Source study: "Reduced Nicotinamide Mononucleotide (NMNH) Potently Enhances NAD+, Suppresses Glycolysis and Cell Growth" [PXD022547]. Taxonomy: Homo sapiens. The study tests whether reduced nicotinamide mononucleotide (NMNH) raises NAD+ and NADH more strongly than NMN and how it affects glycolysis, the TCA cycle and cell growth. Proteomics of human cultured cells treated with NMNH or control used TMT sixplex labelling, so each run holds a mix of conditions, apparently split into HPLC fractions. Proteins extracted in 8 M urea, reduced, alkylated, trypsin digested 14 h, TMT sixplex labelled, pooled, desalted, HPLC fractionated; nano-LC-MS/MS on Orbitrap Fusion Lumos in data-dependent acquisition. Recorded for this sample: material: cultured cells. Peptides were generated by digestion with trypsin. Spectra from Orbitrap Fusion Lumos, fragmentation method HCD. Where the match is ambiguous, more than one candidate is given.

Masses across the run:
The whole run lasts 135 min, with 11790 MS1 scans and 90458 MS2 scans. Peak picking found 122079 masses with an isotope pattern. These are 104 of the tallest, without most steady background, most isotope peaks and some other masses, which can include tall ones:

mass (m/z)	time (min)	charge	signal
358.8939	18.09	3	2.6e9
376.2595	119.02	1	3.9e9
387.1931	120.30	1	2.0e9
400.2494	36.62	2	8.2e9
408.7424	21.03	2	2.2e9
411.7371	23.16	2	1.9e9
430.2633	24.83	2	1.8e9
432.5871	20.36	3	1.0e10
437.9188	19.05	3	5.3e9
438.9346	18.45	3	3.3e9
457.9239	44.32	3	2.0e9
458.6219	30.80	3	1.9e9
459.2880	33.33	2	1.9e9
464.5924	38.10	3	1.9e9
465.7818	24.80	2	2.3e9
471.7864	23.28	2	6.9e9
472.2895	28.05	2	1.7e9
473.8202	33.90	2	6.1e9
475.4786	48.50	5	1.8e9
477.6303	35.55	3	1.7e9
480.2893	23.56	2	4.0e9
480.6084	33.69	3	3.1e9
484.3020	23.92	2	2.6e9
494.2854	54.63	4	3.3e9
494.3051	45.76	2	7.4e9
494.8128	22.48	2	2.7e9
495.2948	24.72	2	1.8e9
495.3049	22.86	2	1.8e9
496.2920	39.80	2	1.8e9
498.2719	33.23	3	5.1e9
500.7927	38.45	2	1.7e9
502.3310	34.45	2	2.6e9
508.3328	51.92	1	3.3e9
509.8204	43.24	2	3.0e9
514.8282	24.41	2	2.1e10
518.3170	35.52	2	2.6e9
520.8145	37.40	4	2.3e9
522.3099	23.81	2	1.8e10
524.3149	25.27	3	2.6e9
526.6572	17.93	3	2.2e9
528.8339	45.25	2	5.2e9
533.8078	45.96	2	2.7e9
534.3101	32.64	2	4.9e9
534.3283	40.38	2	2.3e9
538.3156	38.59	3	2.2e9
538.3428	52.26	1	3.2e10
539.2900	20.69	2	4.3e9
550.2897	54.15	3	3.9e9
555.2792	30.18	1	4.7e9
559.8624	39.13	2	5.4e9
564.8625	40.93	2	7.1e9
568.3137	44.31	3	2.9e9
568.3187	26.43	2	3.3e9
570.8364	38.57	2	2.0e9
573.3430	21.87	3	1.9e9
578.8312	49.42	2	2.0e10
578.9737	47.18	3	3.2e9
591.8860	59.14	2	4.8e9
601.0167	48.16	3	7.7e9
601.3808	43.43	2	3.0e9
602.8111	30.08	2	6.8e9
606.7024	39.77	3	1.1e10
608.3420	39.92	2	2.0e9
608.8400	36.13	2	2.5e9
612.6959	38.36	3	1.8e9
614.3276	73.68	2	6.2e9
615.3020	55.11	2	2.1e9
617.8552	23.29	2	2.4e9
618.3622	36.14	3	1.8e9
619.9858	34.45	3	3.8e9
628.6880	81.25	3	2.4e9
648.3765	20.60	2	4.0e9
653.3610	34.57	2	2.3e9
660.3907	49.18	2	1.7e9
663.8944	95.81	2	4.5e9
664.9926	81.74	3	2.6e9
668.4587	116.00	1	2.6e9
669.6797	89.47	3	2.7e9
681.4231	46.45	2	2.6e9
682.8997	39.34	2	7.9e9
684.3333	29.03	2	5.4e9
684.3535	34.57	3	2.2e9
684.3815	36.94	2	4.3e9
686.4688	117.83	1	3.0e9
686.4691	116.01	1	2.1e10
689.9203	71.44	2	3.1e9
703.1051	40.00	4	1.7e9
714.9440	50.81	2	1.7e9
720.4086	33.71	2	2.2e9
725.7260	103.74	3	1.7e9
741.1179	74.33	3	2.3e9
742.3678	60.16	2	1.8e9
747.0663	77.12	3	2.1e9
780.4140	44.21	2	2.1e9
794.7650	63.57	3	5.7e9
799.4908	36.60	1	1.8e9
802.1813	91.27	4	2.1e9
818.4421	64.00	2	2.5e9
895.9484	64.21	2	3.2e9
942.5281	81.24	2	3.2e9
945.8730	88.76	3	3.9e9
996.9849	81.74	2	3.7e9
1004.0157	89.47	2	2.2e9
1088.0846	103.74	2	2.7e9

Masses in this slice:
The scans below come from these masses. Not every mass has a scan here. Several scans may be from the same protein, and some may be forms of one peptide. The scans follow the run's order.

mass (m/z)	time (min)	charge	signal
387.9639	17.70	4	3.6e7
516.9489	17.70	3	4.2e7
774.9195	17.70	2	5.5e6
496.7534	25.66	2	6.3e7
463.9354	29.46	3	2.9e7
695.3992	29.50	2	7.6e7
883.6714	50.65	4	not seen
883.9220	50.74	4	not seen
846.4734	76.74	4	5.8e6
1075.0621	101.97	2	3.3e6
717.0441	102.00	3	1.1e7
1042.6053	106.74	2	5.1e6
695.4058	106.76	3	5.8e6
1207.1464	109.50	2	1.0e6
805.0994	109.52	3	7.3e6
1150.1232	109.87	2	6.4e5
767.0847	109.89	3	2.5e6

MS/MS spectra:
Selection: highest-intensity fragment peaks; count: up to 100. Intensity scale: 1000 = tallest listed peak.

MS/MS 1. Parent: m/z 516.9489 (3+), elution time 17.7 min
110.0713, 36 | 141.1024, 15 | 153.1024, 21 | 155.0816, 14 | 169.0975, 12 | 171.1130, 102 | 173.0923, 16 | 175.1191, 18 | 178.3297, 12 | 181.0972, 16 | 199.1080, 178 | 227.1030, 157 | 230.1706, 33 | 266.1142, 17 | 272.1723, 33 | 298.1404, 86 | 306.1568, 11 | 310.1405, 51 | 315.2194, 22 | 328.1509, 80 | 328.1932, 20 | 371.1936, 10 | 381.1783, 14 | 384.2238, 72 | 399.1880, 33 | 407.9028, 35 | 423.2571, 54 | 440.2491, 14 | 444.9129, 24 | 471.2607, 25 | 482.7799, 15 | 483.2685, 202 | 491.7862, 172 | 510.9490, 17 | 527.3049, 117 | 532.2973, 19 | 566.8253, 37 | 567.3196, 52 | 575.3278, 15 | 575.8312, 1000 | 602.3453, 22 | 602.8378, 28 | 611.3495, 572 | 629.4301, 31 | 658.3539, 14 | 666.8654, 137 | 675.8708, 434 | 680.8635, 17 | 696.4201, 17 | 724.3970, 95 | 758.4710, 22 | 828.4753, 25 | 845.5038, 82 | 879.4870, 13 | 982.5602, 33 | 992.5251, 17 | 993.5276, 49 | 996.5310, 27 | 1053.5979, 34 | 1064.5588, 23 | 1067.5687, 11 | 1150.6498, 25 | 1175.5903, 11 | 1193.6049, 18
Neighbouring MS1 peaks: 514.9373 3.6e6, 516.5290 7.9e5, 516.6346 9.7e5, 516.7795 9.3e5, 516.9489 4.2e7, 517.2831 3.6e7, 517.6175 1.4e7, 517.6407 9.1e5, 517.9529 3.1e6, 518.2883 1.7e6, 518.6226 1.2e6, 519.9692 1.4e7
Fragment matches: y1 at 175.1191, y2 at 272.1723, y3 at 629.4301, y3++ at 315.2194, y4 at 758.4710, y5 at 845.5038, y5++ at 423.2571, y6 at 982.5602, y6++ at 491.7862, y7 at 1053.5979, y7++ at 527.3049, y8 at 1150.6498, y8++ at 575.8312, y9++ at 611.3495, y9+++ at 407.9028, y10++ at 675.8708, y11++ at 724.3970, b2 at 199.1080, b3 at 328.1509, b4 at 399.1880, y5-NH3 at 828.4753, y6-H2O++ at 482.7799, y6-NH3++ at 483.2685, y8-H2O++ at 566.8253, y8-NH3++ at 567.3196, y9-H2O++ at 602.3453, y9-NH3++ at 602.8378, y10-H2O++ at 666.8654, b2-H2O at 181.0972, b3-H2O at 310.1405, b4-H2O at 381.1783, a2 at 171.1130, a4 at 371.1936, precursor-H2O+++ at 510.9490, AP-CO internal at 141.1024, AP internal at 169.0975, PE internal at 227.1030, PEA internal at 298.1404, PAH internal at 306.1568, PAHSEK(tmt) internal at 879.4870, H immonium at 110.0713, tag ion at 230.1706
Top candidate: TPEAPAHSEK(tmt)PR
Estimated confidence: confident
From: SPATS2-like protein (SPATS2L, Q9NUQ6)

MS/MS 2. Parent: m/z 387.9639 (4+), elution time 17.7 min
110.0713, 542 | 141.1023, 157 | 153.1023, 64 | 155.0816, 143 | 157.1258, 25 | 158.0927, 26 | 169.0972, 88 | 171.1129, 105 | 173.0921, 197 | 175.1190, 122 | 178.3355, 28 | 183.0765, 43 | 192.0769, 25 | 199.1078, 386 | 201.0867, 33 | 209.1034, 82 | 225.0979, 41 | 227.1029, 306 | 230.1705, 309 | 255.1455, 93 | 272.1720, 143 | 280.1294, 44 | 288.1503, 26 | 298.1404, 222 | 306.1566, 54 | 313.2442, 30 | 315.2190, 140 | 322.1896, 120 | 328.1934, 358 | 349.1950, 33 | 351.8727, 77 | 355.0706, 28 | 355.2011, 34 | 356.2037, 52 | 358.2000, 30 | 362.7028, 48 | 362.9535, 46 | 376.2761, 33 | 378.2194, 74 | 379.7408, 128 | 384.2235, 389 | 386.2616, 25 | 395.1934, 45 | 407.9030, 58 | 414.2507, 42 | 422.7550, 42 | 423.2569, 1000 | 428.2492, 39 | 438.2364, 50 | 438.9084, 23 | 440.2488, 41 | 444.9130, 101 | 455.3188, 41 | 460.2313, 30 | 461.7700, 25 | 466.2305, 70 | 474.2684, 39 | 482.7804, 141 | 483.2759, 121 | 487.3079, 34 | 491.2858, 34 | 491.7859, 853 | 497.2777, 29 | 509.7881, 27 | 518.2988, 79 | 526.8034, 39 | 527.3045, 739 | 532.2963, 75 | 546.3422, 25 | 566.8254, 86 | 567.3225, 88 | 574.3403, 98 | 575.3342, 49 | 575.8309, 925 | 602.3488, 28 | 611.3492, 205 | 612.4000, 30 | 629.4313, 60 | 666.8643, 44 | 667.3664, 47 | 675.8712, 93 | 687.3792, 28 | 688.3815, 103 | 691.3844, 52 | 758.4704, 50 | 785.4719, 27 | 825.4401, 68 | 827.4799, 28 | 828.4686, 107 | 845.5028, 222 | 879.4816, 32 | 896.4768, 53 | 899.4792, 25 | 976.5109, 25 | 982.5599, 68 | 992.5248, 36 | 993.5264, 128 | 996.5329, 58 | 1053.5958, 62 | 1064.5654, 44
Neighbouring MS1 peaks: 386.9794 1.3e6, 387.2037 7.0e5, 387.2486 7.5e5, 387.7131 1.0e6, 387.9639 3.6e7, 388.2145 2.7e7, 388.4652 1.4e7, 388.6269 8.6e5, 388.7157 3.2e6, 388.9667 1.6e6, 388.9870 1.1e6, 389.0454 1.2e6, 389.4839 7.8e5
The same neutral mass as scan 1, at another charge and at about the same time. Recurring here: scan 1's y6, y6++, y7, y7++, y8++, y9++, y9+++ and y10++.
Fragment matches: y1 at 175.1190, y2 at 272.1720, y3 at 629.4313, y3++ at 315.2190, y4 at 758.4704, y4++ at 379.7408, y5 at 845.5028, y5++ at 423.2569, y6 at 982.5599, y6++ at 491.7859, y6+++ at 328.1934, y7 at 1053.5958, y7++ at 527.3045, y7+++ at 351.8727, y8++ at 575.8309, y8+++ at 384.2235, y9++ at 611.3492, y9+++ at 407.9030, y10++ at 675.8712, y11++++ at 362.7028, b2 at 199.1078, y1-NH3 at 158.0927, y2-NH3 at 255.1455, y3-NH3 at 612.4000, y5-H2O++ at 414.2507, y6-H2O++ at 482.7804, y7-H2O++ at 518.2988, y8-H2O++ at 566.8254, y8-NH3++ at 567.3225, y9-H2O++ at 602.3488, y10-H2O++ at 666.8643, a2 at 171.1129, AP-CO internal at 141.1023, AP internal at 169.0972, EA-CO internal at 173.0921, EA-H2O internal at 183.0765, EA internal at 201.0867, AH internal at 209.1034, HS internal at 225.0979, PE internal at 227.1029, PEA-H2O internal at 280.1294, PEA internal at 298.1404, PAH internal at 306.1566, PEAP internal at 395.1934, K(tmt)P internal at 455.3188, PEAPA internal at 466.2305, EK(tmt) internal at 487.3079, SEK(tmt) internal at 574.3403, H immonium at 110.0713, tag ion at 230.1705, y11++++ M+1 at 362.9535, y10-H2O++ M+1 at 667.3664
Top candidate: TPEAPAHSEK(tmt)PR
Estimated confidence: confident
From: SPATS2-like protein (SPATS2L, Q9NUQ6)

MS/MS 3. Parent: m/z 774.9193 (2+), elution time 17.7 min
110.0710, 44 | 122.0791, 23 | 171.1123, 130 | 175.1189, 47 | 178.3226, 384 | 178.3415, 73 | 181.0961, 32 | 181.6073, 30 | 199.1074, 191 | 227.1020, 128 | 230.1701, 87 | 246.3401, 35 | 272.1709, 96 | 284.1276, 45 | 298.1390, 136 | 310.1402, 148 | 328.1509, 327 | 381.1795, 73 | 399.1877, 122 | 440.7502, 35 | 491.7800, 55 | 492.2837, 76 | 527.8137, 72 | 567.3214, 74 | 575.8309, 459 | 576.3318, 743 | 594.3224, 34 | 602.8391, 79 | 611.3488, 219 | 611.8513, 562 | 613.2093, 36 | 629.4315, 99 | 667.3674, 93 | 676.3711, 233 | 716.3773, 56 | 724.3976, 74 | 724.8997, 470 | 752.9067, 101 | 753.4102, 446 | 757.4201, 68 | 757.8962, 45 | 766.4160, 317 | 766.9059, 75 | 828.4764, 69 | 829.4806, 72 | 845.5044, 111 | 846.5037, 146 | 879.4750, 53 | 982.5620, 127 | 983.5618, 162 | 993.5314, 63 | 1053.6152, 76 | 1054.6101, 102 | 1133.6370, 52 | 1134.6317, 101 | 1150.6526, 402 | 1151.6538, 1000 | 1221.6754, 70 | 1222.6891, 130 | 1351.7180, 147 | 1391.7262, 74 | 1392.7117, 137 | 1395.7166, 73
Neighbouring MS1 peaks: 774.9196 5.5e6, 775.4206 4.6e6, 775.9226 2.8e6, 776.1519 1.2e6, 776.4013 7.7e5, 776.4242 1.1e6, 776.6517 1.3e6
The same neutral mass as scan 1, at another charge and at about the same time. Shared peaks include that scan's y3, y5, y6, y6++, y8, y8++, y9++ and y11++.
Fragment matches: y1 at 175.1189, y2 at 272.1709, y3 at 629.4315, y5 at 845.5044, y6 at 982.5620, y6++ at 491.7800, y8 at 1150.6526, y8++ at 575.8309, y9++ at 611.3488, y11++ at 724.3976, b2 at 199.1074, b3 at 328.1509, b4 at 399.1877, y5-NH3 at 828.4764, y8-NH3 at 1133.6370, y8-NH3++ at 567.3214, y9-NH3++ at 602.8391, b2-H2O at 181.0961, b3-H2O at 310.1402, b4-H2O at 381.1795, a2 at 171.1123, precursor-NH3++ at 766.4160, PEA internal at 298.1390, H immonium at 110.0710, tag ion at 230.1701, y5-NH3 M+1 at 829.4806
Top candidate: TPEAPAHSEK(tmt)PR
Estimated confidence: confident
From: SPATS2-like protein (SPATS2L, Q9NUQ6)

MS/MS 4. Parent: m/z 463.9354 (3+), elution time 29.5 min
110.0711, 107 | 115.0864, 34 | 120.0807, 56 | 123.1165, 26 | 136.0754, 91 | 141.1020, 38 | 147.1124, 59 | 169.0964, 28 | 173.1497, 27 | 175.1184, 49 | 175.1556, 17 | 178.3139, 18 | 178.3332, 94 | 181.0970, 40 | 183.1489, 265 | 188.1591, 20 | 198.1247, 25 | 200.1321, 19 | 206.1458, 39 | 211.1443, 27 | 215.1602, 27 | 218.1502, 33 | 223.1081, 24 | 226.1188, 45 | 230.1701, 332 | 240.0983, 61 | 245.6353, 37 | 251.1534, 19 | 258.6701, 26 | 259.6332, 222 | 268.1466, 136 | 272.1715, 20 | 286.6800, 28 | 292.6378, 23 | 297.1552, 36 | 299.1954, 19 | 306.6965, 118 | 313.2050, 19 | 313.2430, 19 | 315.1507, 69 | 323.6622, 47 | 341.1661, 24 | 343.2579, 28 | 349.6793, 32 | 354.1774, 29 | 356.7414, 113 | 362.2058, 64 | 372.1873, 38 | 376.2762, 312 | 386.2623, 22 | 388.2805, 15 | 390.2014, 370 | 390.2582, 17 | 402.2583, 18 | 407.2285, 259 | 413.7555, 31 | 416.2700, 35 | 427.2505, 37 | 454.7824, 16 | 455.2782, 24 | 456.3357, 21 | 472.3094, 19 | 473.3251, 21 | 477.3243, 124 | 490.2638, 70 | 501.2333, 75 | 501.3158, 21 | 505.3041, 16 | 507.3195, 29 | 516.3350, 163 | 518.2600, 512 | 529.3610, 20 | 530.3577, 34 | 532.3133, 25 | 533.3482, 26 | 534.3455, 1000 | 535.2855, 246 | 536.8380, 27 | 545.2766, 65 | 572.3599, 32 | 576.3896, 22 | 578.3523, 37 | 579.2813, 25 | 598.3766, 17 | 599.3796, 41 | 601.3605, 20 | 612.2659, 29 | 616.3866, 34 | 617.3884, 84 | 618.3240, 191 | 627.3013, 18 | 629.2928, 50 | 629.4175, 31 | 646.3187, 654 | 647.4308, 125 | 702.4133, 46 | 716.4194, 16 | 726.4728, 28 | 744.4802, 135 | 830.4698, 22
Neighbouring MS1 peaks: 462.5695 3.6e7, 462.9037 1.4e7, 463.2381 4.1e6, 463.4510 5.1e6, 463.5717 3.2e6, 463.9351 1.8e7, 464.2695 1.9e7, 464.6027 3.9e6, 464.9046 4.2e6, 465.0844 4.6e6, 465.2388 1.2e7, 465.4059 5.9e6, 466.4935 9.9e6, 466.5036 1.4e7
Fragment matches: y1 at 376.2762, y2 at 477.3243, y3 at 534.3455, y4 at 647.4308, y5 at 744.4802, b1 at 390.2014, b2 at 518.2600, b3 at 646.3187, y3-H2O at 516.3350, y3-H2O++ at 258.6701, y4-H2O at 629.4175, y5-H2O at 726.4728, b2-NH3 at 501.2333, b3-NH3 at 629.2928, a1 at 362.2058, a2 at 490.2638, a3 at 618.3240, PI-CO internal at 183.1489, QP-CO internal at 198.1247, PI internal at 211.1443, QP internal at 226.1188, QQP internal at 354.1774, tag ion at 230.1701
Top candidate: (tmt)-C(cam)QQPIGTK(tmt)
Estimated confidence: confident
From: Four and a half LIM domains protein 2 (FHL2, Q14192)

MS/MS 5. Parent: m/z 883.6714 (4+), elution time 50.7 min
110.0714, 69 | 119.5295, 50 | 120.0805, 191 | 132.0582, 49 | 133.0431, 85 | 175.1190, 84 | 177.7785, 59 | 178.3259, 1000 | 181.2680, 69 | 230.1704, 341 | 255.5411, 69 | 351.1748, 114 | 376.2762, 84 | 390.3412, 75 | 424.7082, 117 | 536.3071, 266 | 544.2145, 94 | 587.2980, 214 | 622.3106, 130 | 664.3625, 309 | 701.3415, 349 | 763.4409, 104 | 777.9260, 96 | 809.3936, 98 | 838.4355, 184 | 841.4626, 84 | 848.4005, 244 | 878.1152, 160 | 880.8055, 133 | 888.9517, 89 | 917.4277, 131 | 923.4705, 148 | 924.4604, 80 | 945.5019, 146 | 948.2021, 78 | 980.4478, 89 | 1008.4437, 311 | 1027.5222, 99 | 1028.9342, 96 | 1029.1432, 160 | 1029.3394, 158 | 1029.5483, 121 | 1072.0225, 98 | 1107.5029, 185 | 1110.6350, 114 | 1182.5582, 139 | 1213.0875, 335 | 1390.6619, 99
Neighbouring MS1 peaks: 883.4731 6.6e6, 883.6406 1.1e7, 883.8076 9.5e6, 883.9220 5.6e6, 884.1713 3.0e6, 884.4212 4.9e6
Fragment matches: y1 at 376.2762, y2 at 536.3071, y3 at 664.3625, y4 at 763.4409, y5 at 923.4705, y7 at 1182.5582, y9 at 1390.6619, y15++ at 1213.0875, b3 at 587.2980, b4 at 701.3415, b5 at 848.4005, b6 at 1008.4437, b7 at 1107.5029, a6 at 980.4478, H immonium at 110.0714, F immonium at 120.0805, C(cam) immonium at 133.0431, tag ion at 230.1704
Top candidate: (tmt)-DNQNFC(cam)VPC(cam)YEK(tmt)QHAMQC(cam)VQC(cam)K(tmt)
Estimated confidence: confident
From: Four and a half LIM domains protein 2 (FHL2, Q14192)

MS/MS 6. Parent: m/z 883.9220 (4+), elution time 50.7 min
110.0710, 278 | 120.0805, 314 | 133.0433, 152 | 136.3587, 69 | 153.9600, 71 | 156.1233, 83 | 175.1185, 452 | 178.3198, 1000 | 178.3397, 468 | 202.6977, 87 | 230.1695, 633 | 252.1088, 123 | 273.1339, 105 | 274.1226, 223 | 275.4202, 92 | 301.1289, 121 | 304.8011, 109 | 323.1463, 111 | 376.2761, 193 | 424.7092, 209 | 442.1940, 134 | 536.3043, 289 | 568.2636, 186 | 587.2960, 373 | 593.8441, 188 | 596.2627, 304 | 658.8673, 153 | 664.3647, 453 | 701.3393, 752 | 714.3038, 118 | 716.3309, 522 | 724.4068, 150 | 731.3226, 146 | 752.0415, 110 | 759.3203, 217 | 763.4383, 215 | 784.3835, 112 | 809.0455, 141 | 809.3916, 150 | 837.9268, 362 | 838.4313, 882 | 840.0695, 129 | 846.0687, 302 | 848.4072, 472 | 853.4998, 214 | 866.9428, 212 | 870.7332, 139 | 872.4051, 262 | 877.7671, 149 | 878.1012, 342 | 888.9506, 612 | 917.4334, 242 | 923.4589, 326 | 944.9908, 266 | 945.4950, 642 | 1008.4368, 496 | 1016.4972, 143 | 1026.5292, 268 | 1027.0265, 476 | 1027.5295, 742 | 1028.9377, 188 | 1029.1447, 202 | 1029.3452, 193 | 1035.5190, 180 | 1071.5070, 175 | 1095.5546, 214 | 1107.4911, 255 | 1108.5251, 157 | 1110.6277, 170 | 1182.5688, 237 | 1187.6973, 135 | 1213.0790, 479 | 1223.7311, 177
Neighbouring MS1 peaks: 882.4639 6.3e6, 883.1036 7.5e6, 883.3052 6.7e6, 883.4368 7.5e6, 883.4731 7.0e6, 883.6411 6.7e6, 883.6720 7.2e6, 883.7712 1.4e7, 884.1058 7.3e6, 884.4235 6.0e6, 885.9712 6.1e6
Fragment matches: y1 at 376.2761, y2 at 536.3043, y3 at 664.3647, y4 at 763.4383, y5 at 923.4589, y7 at 1182.5688, y15++ at 1213.0790, b3 at 587.2960, b4 at 701.3393, b5 at 848.4072, b6 at 1008.4368, b7 at 1107.4911, b13++ at 1071.5070, H immonium at 110.0710, F immonium at 120.0805, C(cam) immonium at 133.0433, tag ion at 230.1695
Top candidate: (tmt)-DNQNFC(cam)VPC(cam)YEK(tmt)QHAMQC(cam)VQC(cam)K(tmt) selected as M+1
Estimated confidence: confident
From: Four and a half LIM domains protein 2 (FHL2, Q14192)

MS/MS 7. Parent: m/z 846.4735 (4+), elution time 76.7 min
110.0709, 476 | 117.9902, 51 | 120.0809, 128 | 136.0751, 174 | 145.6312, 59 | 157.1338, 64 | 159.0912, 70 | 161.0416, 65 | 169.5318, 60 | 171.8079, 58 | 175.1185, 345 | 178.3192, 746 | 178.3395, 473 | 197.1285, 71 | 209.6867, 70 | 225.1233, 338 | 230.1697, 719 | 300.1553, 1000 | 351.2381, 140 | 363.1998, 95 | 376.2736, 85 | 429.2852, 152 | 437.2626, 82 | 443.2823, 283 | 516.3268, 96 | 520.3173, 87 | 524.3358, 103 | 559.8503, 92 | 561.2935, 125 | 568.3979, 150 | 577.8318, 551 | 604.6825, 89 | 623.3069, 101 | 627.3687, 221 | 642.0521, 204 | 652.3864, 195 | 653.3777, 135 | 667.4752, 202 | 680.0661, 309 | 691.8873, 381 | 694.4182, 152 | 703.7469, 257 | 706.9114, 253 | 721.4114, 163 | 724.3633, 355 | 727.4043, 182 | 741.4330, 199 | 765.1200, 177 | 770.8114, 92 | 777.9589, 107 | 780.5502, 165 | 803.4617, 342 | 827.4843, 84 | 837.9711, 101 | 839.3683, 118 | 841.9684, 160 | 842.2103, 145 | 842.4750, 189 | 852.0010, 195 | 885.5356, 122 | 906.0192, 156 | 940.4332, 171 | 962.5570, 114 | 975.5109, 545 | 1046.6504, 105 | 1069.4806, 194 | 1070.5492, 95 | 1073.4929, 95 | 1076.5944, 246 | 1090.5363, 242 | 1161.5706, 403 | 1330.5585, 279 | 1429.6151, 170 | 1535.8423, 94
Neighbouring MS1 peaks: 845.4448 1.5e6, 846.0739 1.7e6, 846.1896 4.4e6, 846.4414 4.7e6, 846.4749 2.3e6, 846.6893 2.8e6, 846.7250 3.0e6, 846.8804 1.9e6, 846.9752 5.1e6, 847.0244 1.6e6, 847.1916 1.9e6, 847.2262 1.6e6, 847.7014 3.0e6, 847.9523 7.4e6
Fragment matches: y1 at 175.1185, y9 at 975.5109, y10 at 1090.5363, y11 at 1161.5706, b3++ at 351.2381, b5++ at 443.2823, b7++ at 520.3173, b8++ at 577.8318, b9++ at 627.3687, b10++ at 691.8873, b11++ at 727.4043, b13+++ at 642.0521, b14+++ at 680.0661, b15+++ at 703.7469, b16+++ at 741.4330, b17+++ at 765.1200, b18+++ at 803.4617, precursor-H2O++++ at 841.9684, precursor-NH3++++ at 842.2103, VEA internal at 300.1553, tag ion at 230.1697
Top candidate: (tmt)-K(tmt)GGPSPGDVEAIK(tmt)NAIAN(deam)ASTLAEVER
Estimated confidence: confident
From: U2 small nuclear ribonucleoprotein A' (SNRPA1, P09661)

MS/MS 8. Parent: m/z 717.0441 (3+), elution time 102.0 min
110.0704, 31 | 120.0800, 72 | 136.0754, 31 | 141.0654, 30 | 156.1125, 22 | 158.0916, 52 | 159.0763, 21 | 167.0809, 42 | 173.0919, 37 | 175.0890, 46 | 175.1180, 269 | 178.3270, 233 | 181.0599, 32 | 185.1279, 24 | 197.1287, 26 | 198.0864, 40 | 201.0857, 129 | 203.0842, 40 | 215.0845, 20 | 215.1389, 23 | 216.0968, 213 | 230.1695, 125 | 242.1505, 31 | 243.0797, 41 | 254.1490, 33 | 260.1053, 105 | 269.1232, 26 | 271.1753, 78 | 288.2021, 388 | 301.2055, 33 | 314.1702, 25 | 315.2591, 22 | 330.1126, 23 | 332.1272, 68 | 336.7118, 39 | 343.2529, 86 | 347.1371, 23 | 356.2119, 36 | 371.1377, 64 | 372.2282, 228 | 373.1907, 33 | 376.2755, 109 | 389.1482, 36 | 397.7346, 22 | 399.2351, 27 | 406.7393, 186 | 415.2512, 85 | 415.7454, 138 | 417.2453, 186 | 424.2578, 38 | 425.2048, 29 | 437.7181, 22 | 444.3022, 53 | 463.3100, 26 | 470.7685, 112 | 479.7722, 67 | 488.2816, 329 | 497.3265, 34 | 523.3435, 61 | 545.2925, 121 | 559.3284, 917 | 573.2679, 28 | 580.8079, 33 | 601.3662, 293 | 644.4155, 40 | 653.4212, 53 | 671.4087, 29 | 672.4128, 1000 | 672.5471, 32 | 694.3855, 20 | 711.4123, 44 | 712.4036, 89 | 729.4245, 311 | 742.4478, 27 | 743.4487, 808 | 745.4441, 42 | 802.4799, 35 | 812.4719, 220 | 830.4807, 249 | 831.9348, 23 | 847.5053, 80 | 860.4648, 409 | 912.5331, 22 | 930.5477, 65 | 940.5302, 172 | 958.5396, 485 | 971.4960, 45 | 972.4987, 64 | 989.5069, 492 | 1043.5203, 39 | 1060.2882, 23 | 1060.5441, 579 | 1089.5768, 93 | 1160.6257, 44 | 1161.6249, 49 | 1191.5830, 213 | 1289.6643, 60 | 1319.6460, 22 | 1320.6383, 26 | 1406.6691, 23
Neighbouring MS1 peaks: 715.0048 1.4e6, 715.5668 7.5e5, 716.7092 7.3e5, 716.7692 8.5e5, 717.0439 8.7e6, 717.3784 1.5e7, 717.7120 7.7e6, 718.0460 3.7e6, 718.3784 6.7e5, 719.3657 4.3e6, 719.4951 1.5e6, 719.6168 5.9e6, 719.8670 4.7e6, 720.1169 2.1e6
Fragment matches: y1 at 175.1180, y2 at 288.2021, y3 at 417.2453, y4 at 488.2816, y5 at 601.3662, y6 at 729.4245, y7 at 860.4648, y8 at 989.5069, y9 at 1060.5441, y10 at 1191.5830, y11 at 1319.6460, y12 at 1406.6691, b1 at 343.2529, b2 at 444.3022, b3 at 559.3284, b4 at 672.4128, b5 at 743.4487, b6 at 830.4807, b7 at 958.5396, b8 at 1089.5768, b9 at 1160.6257, b10 at 1289.6643, y1-NH3 at 158.0916, y2-NH3 at 271.1753, y3-H2O at 399.2351, y6-H2O at 711.4123, y6-NH3 at 712.4036, y6-H2O++ at 356.2119, y8-H2O at 971.4960, y9-NH3 at 1043.5203, b6-H2O at 812.4719, b7-H2O at 940.5302, a1 at 315.2591, a4 at 644.4155, a7 at 930.5477, AS-H2O internal at 141.0654, AS internal at 159.0763, AE-CO internal at 173.0919, MA-CO internal at 175.0890, LA internal at 185.1279, SQ-H2O internal at 198.0864, AE internal at 201.0857, MA internal at 203.0842, SQ internal at 216.0968, QL internal at 242.1505, QM internal at 260.1053, LAE internal at 314.1702, MAE internal at 332.1272, SQM internal at 347.1371, EMQ-H2O internal at 371.1377, MQL internal at 373.1907, EMQ internal at 389.1482, tag ion at 230.1695, b9 M+1 at 1161.6249, y11 M+1 at 1320.6383
Top candidate: (tmt)-LTDLASQMAEMQLAELR
Estimated confidence: confident
From: SPATS2-like protein (SPATS2L, Q9NUQ6)

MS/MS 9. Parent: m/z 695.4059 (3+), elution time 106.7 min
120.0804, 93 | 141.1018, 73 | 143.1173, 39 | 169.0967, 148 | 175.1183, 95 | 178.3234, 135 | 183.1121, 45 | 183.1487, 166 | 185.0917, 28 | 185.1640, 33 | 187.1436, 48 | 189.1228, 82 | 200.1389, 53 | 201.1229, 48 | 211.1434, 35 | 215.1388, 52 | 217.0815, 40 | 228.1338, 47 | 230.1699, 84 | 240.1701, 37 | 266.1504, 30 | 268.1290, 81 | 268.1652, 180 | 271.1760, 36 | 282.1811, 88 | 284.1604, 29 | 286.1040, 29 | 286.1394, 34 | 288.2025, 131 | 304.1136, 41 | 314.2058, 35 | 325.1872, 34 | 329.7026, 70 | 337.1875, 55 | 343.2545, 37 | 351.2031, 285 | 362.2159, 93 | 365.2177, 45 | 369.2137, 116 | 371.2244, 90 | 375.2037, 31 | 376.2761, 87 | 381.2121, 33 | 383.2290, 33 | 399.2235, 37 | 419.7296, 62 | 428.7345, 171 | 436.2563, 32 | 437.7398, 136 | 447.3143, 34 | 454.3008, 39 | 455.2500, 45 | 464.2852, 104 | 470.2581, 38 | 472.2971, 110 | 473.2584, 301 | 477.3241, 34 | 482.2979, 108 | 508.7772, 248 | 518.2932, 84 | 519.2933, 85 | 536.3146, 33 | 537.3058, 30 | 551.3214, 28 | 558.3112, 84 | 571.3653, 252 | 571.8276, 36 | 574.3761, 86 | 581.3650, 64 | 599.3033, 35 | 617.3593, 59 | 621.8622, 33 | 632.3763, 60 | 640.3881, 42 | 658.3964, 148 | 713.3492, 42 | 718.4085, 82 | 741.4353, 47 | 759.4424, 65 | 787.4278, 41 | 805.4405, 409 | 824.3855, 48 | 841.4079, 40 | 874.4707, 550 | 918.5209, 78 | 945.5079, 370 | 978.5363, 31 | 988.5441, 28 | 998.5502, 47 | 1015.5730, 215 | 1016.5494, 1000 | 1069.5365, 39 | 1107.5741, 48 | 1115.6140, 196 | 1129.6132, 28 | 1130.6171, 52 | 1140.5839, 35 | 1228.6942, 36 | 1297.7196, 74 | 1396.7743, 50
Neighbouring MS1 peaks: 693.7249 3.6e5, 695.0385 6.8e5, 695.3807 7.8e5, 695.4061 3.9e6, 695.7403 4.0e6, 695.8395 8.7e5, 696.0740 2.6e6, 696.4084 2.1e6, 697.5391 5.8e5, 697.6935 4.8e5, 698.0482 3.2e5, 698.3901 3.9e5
Fragment matches: y2 at 189.1228, b1 at 343.2545, b2 at 472.2971, b3 at 571.3653, b4 at 658.3964, b5 at 759.4424, b6 at 874.4707, b7 at 945.5079, b8 at 1016.5494, b9 at 1115.6140, b10 at 1228.6942, b4-H2O at 640.3881, b5-H2O at 741.4353, b11-H2O at 1297.7196, b12-H2O at 1396.7743, a8 at 988.5441, SVP-H2O internal at 266.1504, VPA internal at 268.1652, SVP internal at 284.1604, STD-H2O internal at 286.1040, STD internal at 304.1136, VTL internal at 314.2058, PAVT internal at 369.2137, PAVTL internal at 482.2979, PAVTLV internal at 581.3650, tag ion at 230.1699
Top candidate: (tmt)-IEVSTDAAVLSVPAVTLVA
Estimated confidence: confident
From: SPATS2-like protein (SPATS2L, Q9NUQ6)

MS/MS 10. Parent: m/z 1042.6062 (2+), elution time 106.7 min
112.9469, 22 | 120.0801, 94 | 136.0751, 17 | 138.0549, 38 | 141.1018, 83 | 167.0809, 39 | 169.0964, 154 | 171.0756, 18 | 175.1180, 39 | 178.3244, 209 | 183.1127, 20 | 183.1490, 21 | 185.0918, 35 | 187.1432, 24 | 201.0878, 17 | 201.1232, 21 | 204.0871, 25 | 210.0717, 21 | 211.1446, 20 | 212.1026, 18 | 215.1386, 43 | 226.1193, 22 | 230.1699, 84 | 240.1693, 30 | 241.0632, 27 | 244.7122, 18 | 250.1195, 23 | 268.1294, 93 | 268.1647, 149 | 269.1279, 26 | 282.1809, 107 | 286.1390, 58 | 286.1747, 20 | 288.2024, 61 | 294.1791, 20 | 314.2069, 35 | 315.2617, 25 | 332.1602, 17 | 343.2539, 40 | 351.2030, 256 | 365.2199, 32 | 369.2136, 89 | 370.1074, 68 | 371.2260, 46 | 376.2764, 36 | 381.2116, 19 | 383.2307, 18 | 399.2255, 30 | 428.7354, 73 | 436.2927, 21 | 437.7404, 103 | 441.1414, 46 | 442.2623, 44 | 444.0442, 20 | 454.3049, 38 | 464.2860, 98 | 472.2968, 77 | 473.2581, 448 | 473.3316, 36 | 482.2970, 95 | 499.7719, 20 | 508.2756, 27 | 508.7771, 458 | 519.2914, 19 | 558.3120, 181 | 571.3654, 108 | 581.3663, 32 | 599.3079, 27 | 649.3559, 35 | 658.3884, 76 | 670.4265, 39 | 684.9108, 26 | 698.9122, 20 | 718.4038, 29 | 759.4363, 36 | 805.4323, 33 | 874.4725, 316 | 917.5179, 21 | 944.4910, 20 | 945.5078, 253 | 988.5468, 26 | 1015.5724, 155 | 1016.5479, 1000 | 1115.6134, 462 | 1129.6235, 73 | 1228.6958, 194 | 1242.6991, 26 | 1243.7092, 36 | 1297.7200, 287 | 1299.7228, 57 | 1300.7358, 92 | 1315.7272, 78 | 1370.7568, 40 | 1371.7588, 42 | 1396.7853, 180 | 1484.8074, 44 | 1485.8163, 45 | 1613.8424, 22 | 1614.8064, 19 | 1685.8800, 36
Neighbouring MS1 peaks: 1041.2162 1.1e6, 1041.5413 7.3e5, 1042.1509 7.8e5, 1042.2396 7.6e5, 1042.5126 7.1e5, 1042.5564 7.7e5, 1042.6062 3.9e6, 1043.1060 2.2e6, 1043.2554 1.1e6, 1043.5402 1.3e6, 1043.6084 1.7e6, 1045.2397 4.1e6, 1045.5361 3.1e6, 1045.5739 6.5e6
The same neutral mass as scan 9, at another charge and at about the same time. The peaks in common include scan 9's b2, b3, b5, b6, b7, b8, b9 and b10.
Fragment matches: b1 at 343.2539, b2 at 472.2968, b3 at 571.3654, b5 at 759.4363, b6 at 874.4725, b7 at 945.5078, b8 at 1016.5479, b9 at 1115.6134, b10 at 1228.6958, b11 at 1315.7272, b11-H2O at 1297.7200, b12-H2O at 1396.7853, a1 at 315.2617, a7 at 917.5179, a8 at 988.5468, VPA internal at 268.1647, VTL internal at 314.2069, PAVT internal at 369.2136, AVLS internal at 371.2260, PAVTL internal at 482.2970, PAVTLV internal at 581.3663, tag ion at 230.1699
Top candidate: (tmt)-IEVSTDAAVLSVPAVTLVA
Estimated confidence: confident
From: SPATS2-like protein (SPATS2L, Q9NUQ6)

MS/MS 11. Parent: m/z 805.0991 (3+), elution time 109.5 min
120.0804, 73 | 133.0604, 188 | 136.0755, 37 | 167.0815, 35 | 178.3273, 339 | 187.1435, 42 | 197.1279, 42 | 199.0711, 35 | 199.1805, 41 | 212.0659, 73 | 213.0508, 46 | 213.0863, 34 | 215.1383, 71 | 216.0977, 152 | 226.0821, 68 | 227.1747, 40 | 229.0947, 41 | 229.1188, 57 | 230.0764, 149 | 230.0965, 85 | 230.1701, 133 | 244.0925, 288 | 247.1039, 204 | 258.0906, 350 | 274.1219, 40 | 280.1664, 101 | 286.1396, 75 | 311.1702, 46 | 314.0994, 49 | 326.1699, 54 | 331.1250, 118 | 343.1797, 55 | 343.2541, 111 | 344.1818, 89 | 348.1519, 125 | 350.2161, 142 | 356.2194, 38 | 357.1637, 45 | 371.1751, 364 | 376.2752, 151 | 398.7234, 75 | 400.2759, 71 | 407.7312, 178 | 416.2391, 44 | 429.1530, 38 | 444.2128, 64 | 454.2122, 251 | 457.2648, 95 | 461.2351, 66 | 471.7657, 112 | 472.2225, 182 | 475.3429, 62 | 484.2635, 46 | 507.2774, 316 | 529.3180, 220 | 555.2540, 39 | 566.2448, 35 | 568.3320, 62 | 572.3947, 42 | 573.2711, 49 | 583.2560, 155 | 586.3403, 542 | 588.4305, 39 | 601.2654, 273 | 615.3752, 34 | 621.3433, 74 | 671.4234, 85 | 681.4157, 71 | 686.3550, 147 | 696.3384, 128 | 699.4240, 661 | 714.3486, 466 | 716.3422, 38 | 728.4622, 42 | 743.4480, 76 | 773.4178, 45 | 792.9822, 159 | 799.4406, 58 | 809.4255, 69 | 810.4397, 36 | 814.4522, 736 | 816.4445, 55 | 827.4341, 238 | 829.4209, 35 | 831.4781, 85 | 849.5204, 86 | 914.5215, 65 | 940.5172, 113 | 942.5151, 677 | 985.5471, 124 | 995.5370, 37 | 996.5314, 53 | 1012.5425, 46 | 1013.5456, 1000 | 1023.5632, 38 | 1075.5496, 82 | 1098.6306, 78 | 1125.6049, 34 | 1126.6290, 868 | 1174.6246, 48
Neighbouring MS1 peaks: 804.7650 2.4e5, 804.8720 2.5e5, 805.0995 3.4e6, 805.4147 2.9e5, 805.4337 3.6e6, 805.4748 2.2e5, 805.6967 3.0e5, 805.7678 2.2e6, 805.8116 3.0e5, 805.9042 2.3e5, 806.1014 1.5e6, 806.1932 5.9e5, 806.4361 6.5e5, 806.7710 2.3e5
Fragment matches: y1 at 133.0604, y2 at 247.1039, y3 at 348.1519, y4 at 461.2351, y7 at 816.4445, b1 at 343.2541, b2 at 400.2759, b3 at 529.3180, b4 at 586.3403, b5 at 699.4240, b6 at 814.4522, b7 at 942.5151, b8 at 1013.5456, b9 at 1126.6290, y2-H2O at 229.0947, y2-NH3 at 230.0764, y3-NH3 at 331.1250, y4-NH3 at 444.2128, b4-H2O at 568.3320, b5-H2O at 681.4157, b8-H2O at 995.5370, a8 at 985.5471, a9 at 1098.6306, LT-CO internal at 187.1435, LT-H2O internal at 197.1279, LI-CO internal at 199.1805, LT internal at 215.1383, TN internal at 216.0977, LI internal at 227.1747, LD internal at 229.1188, PC(cam)-CO internal at 230.0965, DQ internal at 244.0925, PC(cam) internal at 258.0906, C(cam)L internal at 274.1219, GLD internal at 286.1396, LTE-H2O internal at 326.1699, LTE internal at 344.1818, ELI internal at 356.2194, LPC(cam) internal at 371.1751, LTEL internal at 457.2648, PC(cam)LT internal at 472.2225, PC(cam)LTE internal at 601.2654, PC(cam)LTEL internal at 714.3486, tag ion at 230.1701
Top candidate: (tmt)-IGEGLDQALPC(cam)LTELILTNN
Estimated confidence: confident
From: U2 small nuclear ribonucleoprotein A' (SNRPA1, P09661)

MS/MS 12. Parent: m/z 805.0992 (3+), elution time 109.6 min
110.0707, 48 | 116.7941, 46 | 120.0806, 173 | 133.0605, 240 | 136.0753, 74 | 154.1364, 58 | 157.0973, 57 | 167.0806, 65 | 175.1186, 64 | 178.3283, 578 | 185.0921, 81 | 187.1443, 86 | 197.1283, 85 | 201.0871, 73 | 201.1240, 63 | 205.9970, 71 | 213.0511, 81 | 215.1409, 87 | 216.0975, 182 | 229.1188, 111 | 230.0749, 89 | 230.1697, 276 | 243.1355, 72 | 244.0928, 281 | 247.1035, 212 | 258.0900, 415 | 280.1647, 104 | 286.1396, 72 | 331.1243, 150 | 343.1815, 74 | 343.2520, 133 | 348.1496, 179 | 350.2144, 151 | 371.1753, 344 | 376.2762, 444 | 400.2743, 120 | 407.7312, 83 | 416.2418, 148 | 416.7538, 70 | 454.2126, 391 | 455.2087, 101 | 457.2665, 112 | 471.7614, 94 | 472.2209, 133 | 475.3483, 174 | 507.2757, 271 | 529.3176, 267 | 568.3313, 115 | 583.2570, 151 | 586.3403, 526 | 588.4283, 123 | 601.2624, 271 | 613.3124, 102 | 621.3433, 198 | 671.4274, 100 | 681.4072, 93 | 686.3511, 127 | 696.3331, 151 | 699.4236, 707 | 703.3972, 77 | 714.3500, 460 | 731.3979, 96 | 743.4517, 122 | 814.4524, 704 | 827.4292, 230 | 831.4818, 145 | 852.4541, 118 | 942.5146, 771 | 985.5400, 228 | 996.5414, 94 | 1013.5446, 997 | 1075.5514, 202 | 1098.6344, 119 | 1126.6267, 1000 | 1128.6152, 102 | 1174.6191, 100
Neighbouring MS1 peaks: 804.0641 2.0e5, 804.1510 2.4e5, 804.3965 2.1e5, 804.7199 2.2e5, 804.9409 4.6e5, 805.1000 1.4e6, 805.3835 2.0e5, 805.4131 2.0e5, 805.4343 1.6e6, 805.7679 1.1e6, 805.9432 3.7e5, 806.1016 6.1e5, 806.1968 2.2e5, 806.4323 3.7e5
The same precursor as scan 11 and at about the same time. The peaks in common include that scan's b5, b6, b7, b8, b9, y1, y2 and y3.
Fragment matches: y1 at 133.0605, y2 at 247.1035, y3 at 348.1496, b1 at 343.2520, b2 at 400.2743, b3 at 529.3176, b4 at 586.3403, b5 at 699.4236, b6 at 814.4524, b7 at 942.5146, b8 at 1013.5446, b9 at 1126.6267, y2-NH3 at 230.0749, y3-NH3 at 331.1243, b4-H2O at 568.3313, b5-H2O at 681.4072, a5 at 671.4274, a9 at 1098.6344, LT-CO internal at 187.1443, LT-H2O internal at 197.1283, LD-CO internal at 201.1240, LT internal at 215.1409, TN internal at 216.0975, LD internal at 229.1188, EL internal at 243.1355, DQ internal at 244.0928, PC(cam) internal at 258.0900, GLD internal at 286.1396, LPC(cam) internal at 371.1753, LTEL internal at 457.2665, PC(cam)LT internal at 472.2209, PC(cam)LTE internal at 601.2624, PC(cam)LTEL internal at 714.3500, tag ion at 230.1697
Top candidate: (tmt)-IGEGLDQALPC(cam)LTELILTNN
Estimated confidence: confident
From: U2 small nuclear ribonucleoprotein A' (SNRPA1, P09661)

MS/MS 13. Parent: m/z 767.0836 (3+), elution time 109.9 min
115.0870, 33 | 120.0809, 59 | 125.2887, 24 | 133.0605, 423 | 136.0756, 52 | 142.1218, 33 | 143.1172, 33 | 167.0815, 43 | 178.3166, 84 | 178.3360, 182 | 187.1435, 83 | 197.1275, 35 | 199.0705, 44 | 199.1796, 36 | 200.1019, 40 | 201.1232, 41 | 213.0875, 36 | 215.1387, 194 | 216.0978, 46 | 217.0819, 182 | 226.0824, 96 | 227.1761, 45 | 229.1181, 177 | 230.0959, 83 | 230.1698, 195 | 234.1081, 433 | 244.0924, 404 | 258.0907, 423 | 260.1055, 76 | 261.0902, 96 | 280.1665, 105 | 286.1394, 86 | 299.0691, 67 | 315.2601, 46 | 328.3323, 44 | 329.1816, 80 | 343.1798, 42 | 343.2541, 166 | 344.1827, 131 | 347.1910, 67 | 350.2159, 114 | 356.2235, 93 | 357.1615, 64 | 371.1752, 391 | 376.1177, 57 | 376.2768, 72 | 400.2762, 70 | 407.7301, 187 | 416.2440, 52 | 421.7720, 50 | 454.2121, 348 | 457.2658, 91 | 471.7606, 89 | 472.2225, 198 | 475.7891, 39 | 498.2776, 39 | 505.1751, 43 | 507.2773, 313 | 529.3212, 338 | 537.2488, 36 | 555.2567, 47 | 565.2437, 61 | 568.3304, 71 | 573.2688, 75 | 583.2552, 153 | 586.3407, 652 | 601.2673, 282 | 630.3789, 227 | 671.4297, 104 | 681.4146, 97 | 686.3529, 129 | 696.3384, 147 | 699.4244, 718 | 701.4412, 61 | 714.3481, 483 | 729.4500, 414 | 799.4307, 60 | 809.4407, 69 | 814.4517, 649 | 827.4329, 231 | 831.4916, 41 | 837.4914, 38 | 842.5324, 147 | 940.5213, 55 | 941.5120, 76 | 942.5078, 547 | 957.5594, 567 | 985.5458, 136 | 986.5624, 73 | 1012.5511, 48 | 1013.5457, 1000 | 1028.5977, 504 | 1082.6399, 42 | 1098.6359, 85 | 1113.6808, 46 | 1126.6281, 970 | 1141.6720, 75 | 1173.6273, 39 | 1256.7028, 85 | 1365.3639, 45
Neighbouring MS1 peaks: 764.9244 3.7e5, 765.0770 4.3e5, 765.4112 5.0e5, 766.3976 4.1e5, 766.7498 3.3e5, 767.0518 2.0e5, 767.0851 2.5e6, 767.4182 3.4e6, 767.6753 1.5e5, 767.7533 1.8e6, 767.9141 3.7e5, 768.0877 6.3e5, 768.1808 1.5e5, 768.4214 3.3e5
Against scan 11, the neutral mass is about 114.05 Da lighter. Shared peaks include that scan's b3, b4, b5, b6, b7, b8, b9 and y1. Shifted by that mass: that scan's y3 to 234.1081 (y2 here), y4 to 347.1910 (y3 here).
Fragment matches: y1 at 133.0605, y2 at 234.1081, y3 at 347.1910, y10 at 1173.6273, b1 at 343.2541, b2 at 400.2762, b3 at 529.3212, b4 at 586.3407, b5 at 699.4244, b6 at 814.4517, b7 at 942.5078, b8 at 1013.5457, b9 at 1126.6281, y2-H2O at 216.0978, y2-NH3 at 217.0819, y3-H2O at 329.1816, b4-H2O at 568.3304, b5-H2O at 681.4146, a1 at 315.2601, a5 at 671.4297, a8 at 985.5458, a9 at 1098.6359, GEG-H2O internal at 226.0824, GEG internal at 244.0924, GLD internal at 286.1394, LTE internal at 344.1827, LPC(cam) internal at 371.1752, LTEL internal at 457.2658, PC(cam)LT internal at 472.2225, PC(cam)LTE internal at 601.2673, PC(cam)LTEL internal at 714.3481, tag ion at 230.1698
Top candidate: (tmt)-IGEGLDQALPC(cam)LTELILTN
Estimated confidence: confident
From: U2 small nuclear ribonucleoprotein A' (SNRPA1, P09661)

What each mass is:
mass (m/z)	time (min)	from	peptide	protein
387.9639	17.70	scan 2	TPEAPAHSEK(tmt)PR	SPATS2L
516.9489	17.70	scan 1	TPEAPAHSEK(tmt)PR	SPATS2L
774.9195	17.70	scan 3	TPEAPAHSEK(tmt)PR	SPATS2L
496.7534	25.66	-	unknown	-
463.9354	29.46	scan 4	(tmt)-C(cam)QQPIGTK(tmt)	FHL2
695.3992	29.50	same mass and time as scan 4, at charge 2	(tmt)-C(cam)QQPIGTK(tmt)	FHL2
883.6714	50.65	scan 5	(tmt)-DNQNFC(cam)VPC(cam)YEK(tmt)QHAMQC(cam)VQC(cam)K(tmt)	FHL2
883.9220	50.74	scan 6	(tmt)-DNQNFC(cam)VPC(cam)YEK(tmt)QHAMQC(cam)VQC(cam)K(tmt) selected as M+1	FHL2
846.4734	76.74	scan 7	(tmt)-K(tmt)GGPSPGDVEAIK(tmt)NAIAN(deam)ASTLAEVER	SNRPA1
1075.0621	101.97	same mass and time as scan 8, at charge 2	(tmt)-LTDLASQMAEMQLAELR	SPATS2L
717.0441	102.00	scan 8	(tmt)-LTDLASQMAEMQLAELR	SPATS2L
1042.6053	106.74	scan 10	(tmt)-IEVSTDAAVLSVPAVTLVA	SPATS2L
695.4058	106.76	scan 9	(tmt)-IEVSTDAAVLSVPAVTLVA	SPATS2L
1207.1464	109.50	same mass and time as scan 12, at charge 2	(tmt)-IGEGLDQALPC(cam)LTELILTNN	SNRPA1
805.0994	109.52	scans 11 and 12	(tmt)-IGEGLDQALPC(cam)LTELILTNN	SNRPA1
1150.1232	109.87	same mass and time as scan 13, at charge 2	(tmt)-IGEGLDQALPC(cam)LTELILTN	SNRPA1
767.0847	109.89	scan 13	(tmt)-IGEGLDQALPC(cam)LTELILTN	SNRPA1

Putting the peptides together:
- Scans 1, 2, 3, 8, 9 and 10: 3 peptides of SPATS2-like protein (SPATS2L, Q9NUQ6). These scans cover residues 299-315, 498-509 and 540-558 of its 558 residues.
- Scans 4, 5 and 6: 2 peptides of Four and a half LIM domains protein 2 (FHL2, Q14192). These scans cover residues 132-139 and 145-166 of its 279 residues.
- Scans 7, 11, 12 and 13: 3 peptides of U2 small nuclear ribonucleoprotein A' (SNRPA1, P09661). These scans cover residues 79-98 and 193-219 of its 255 residues.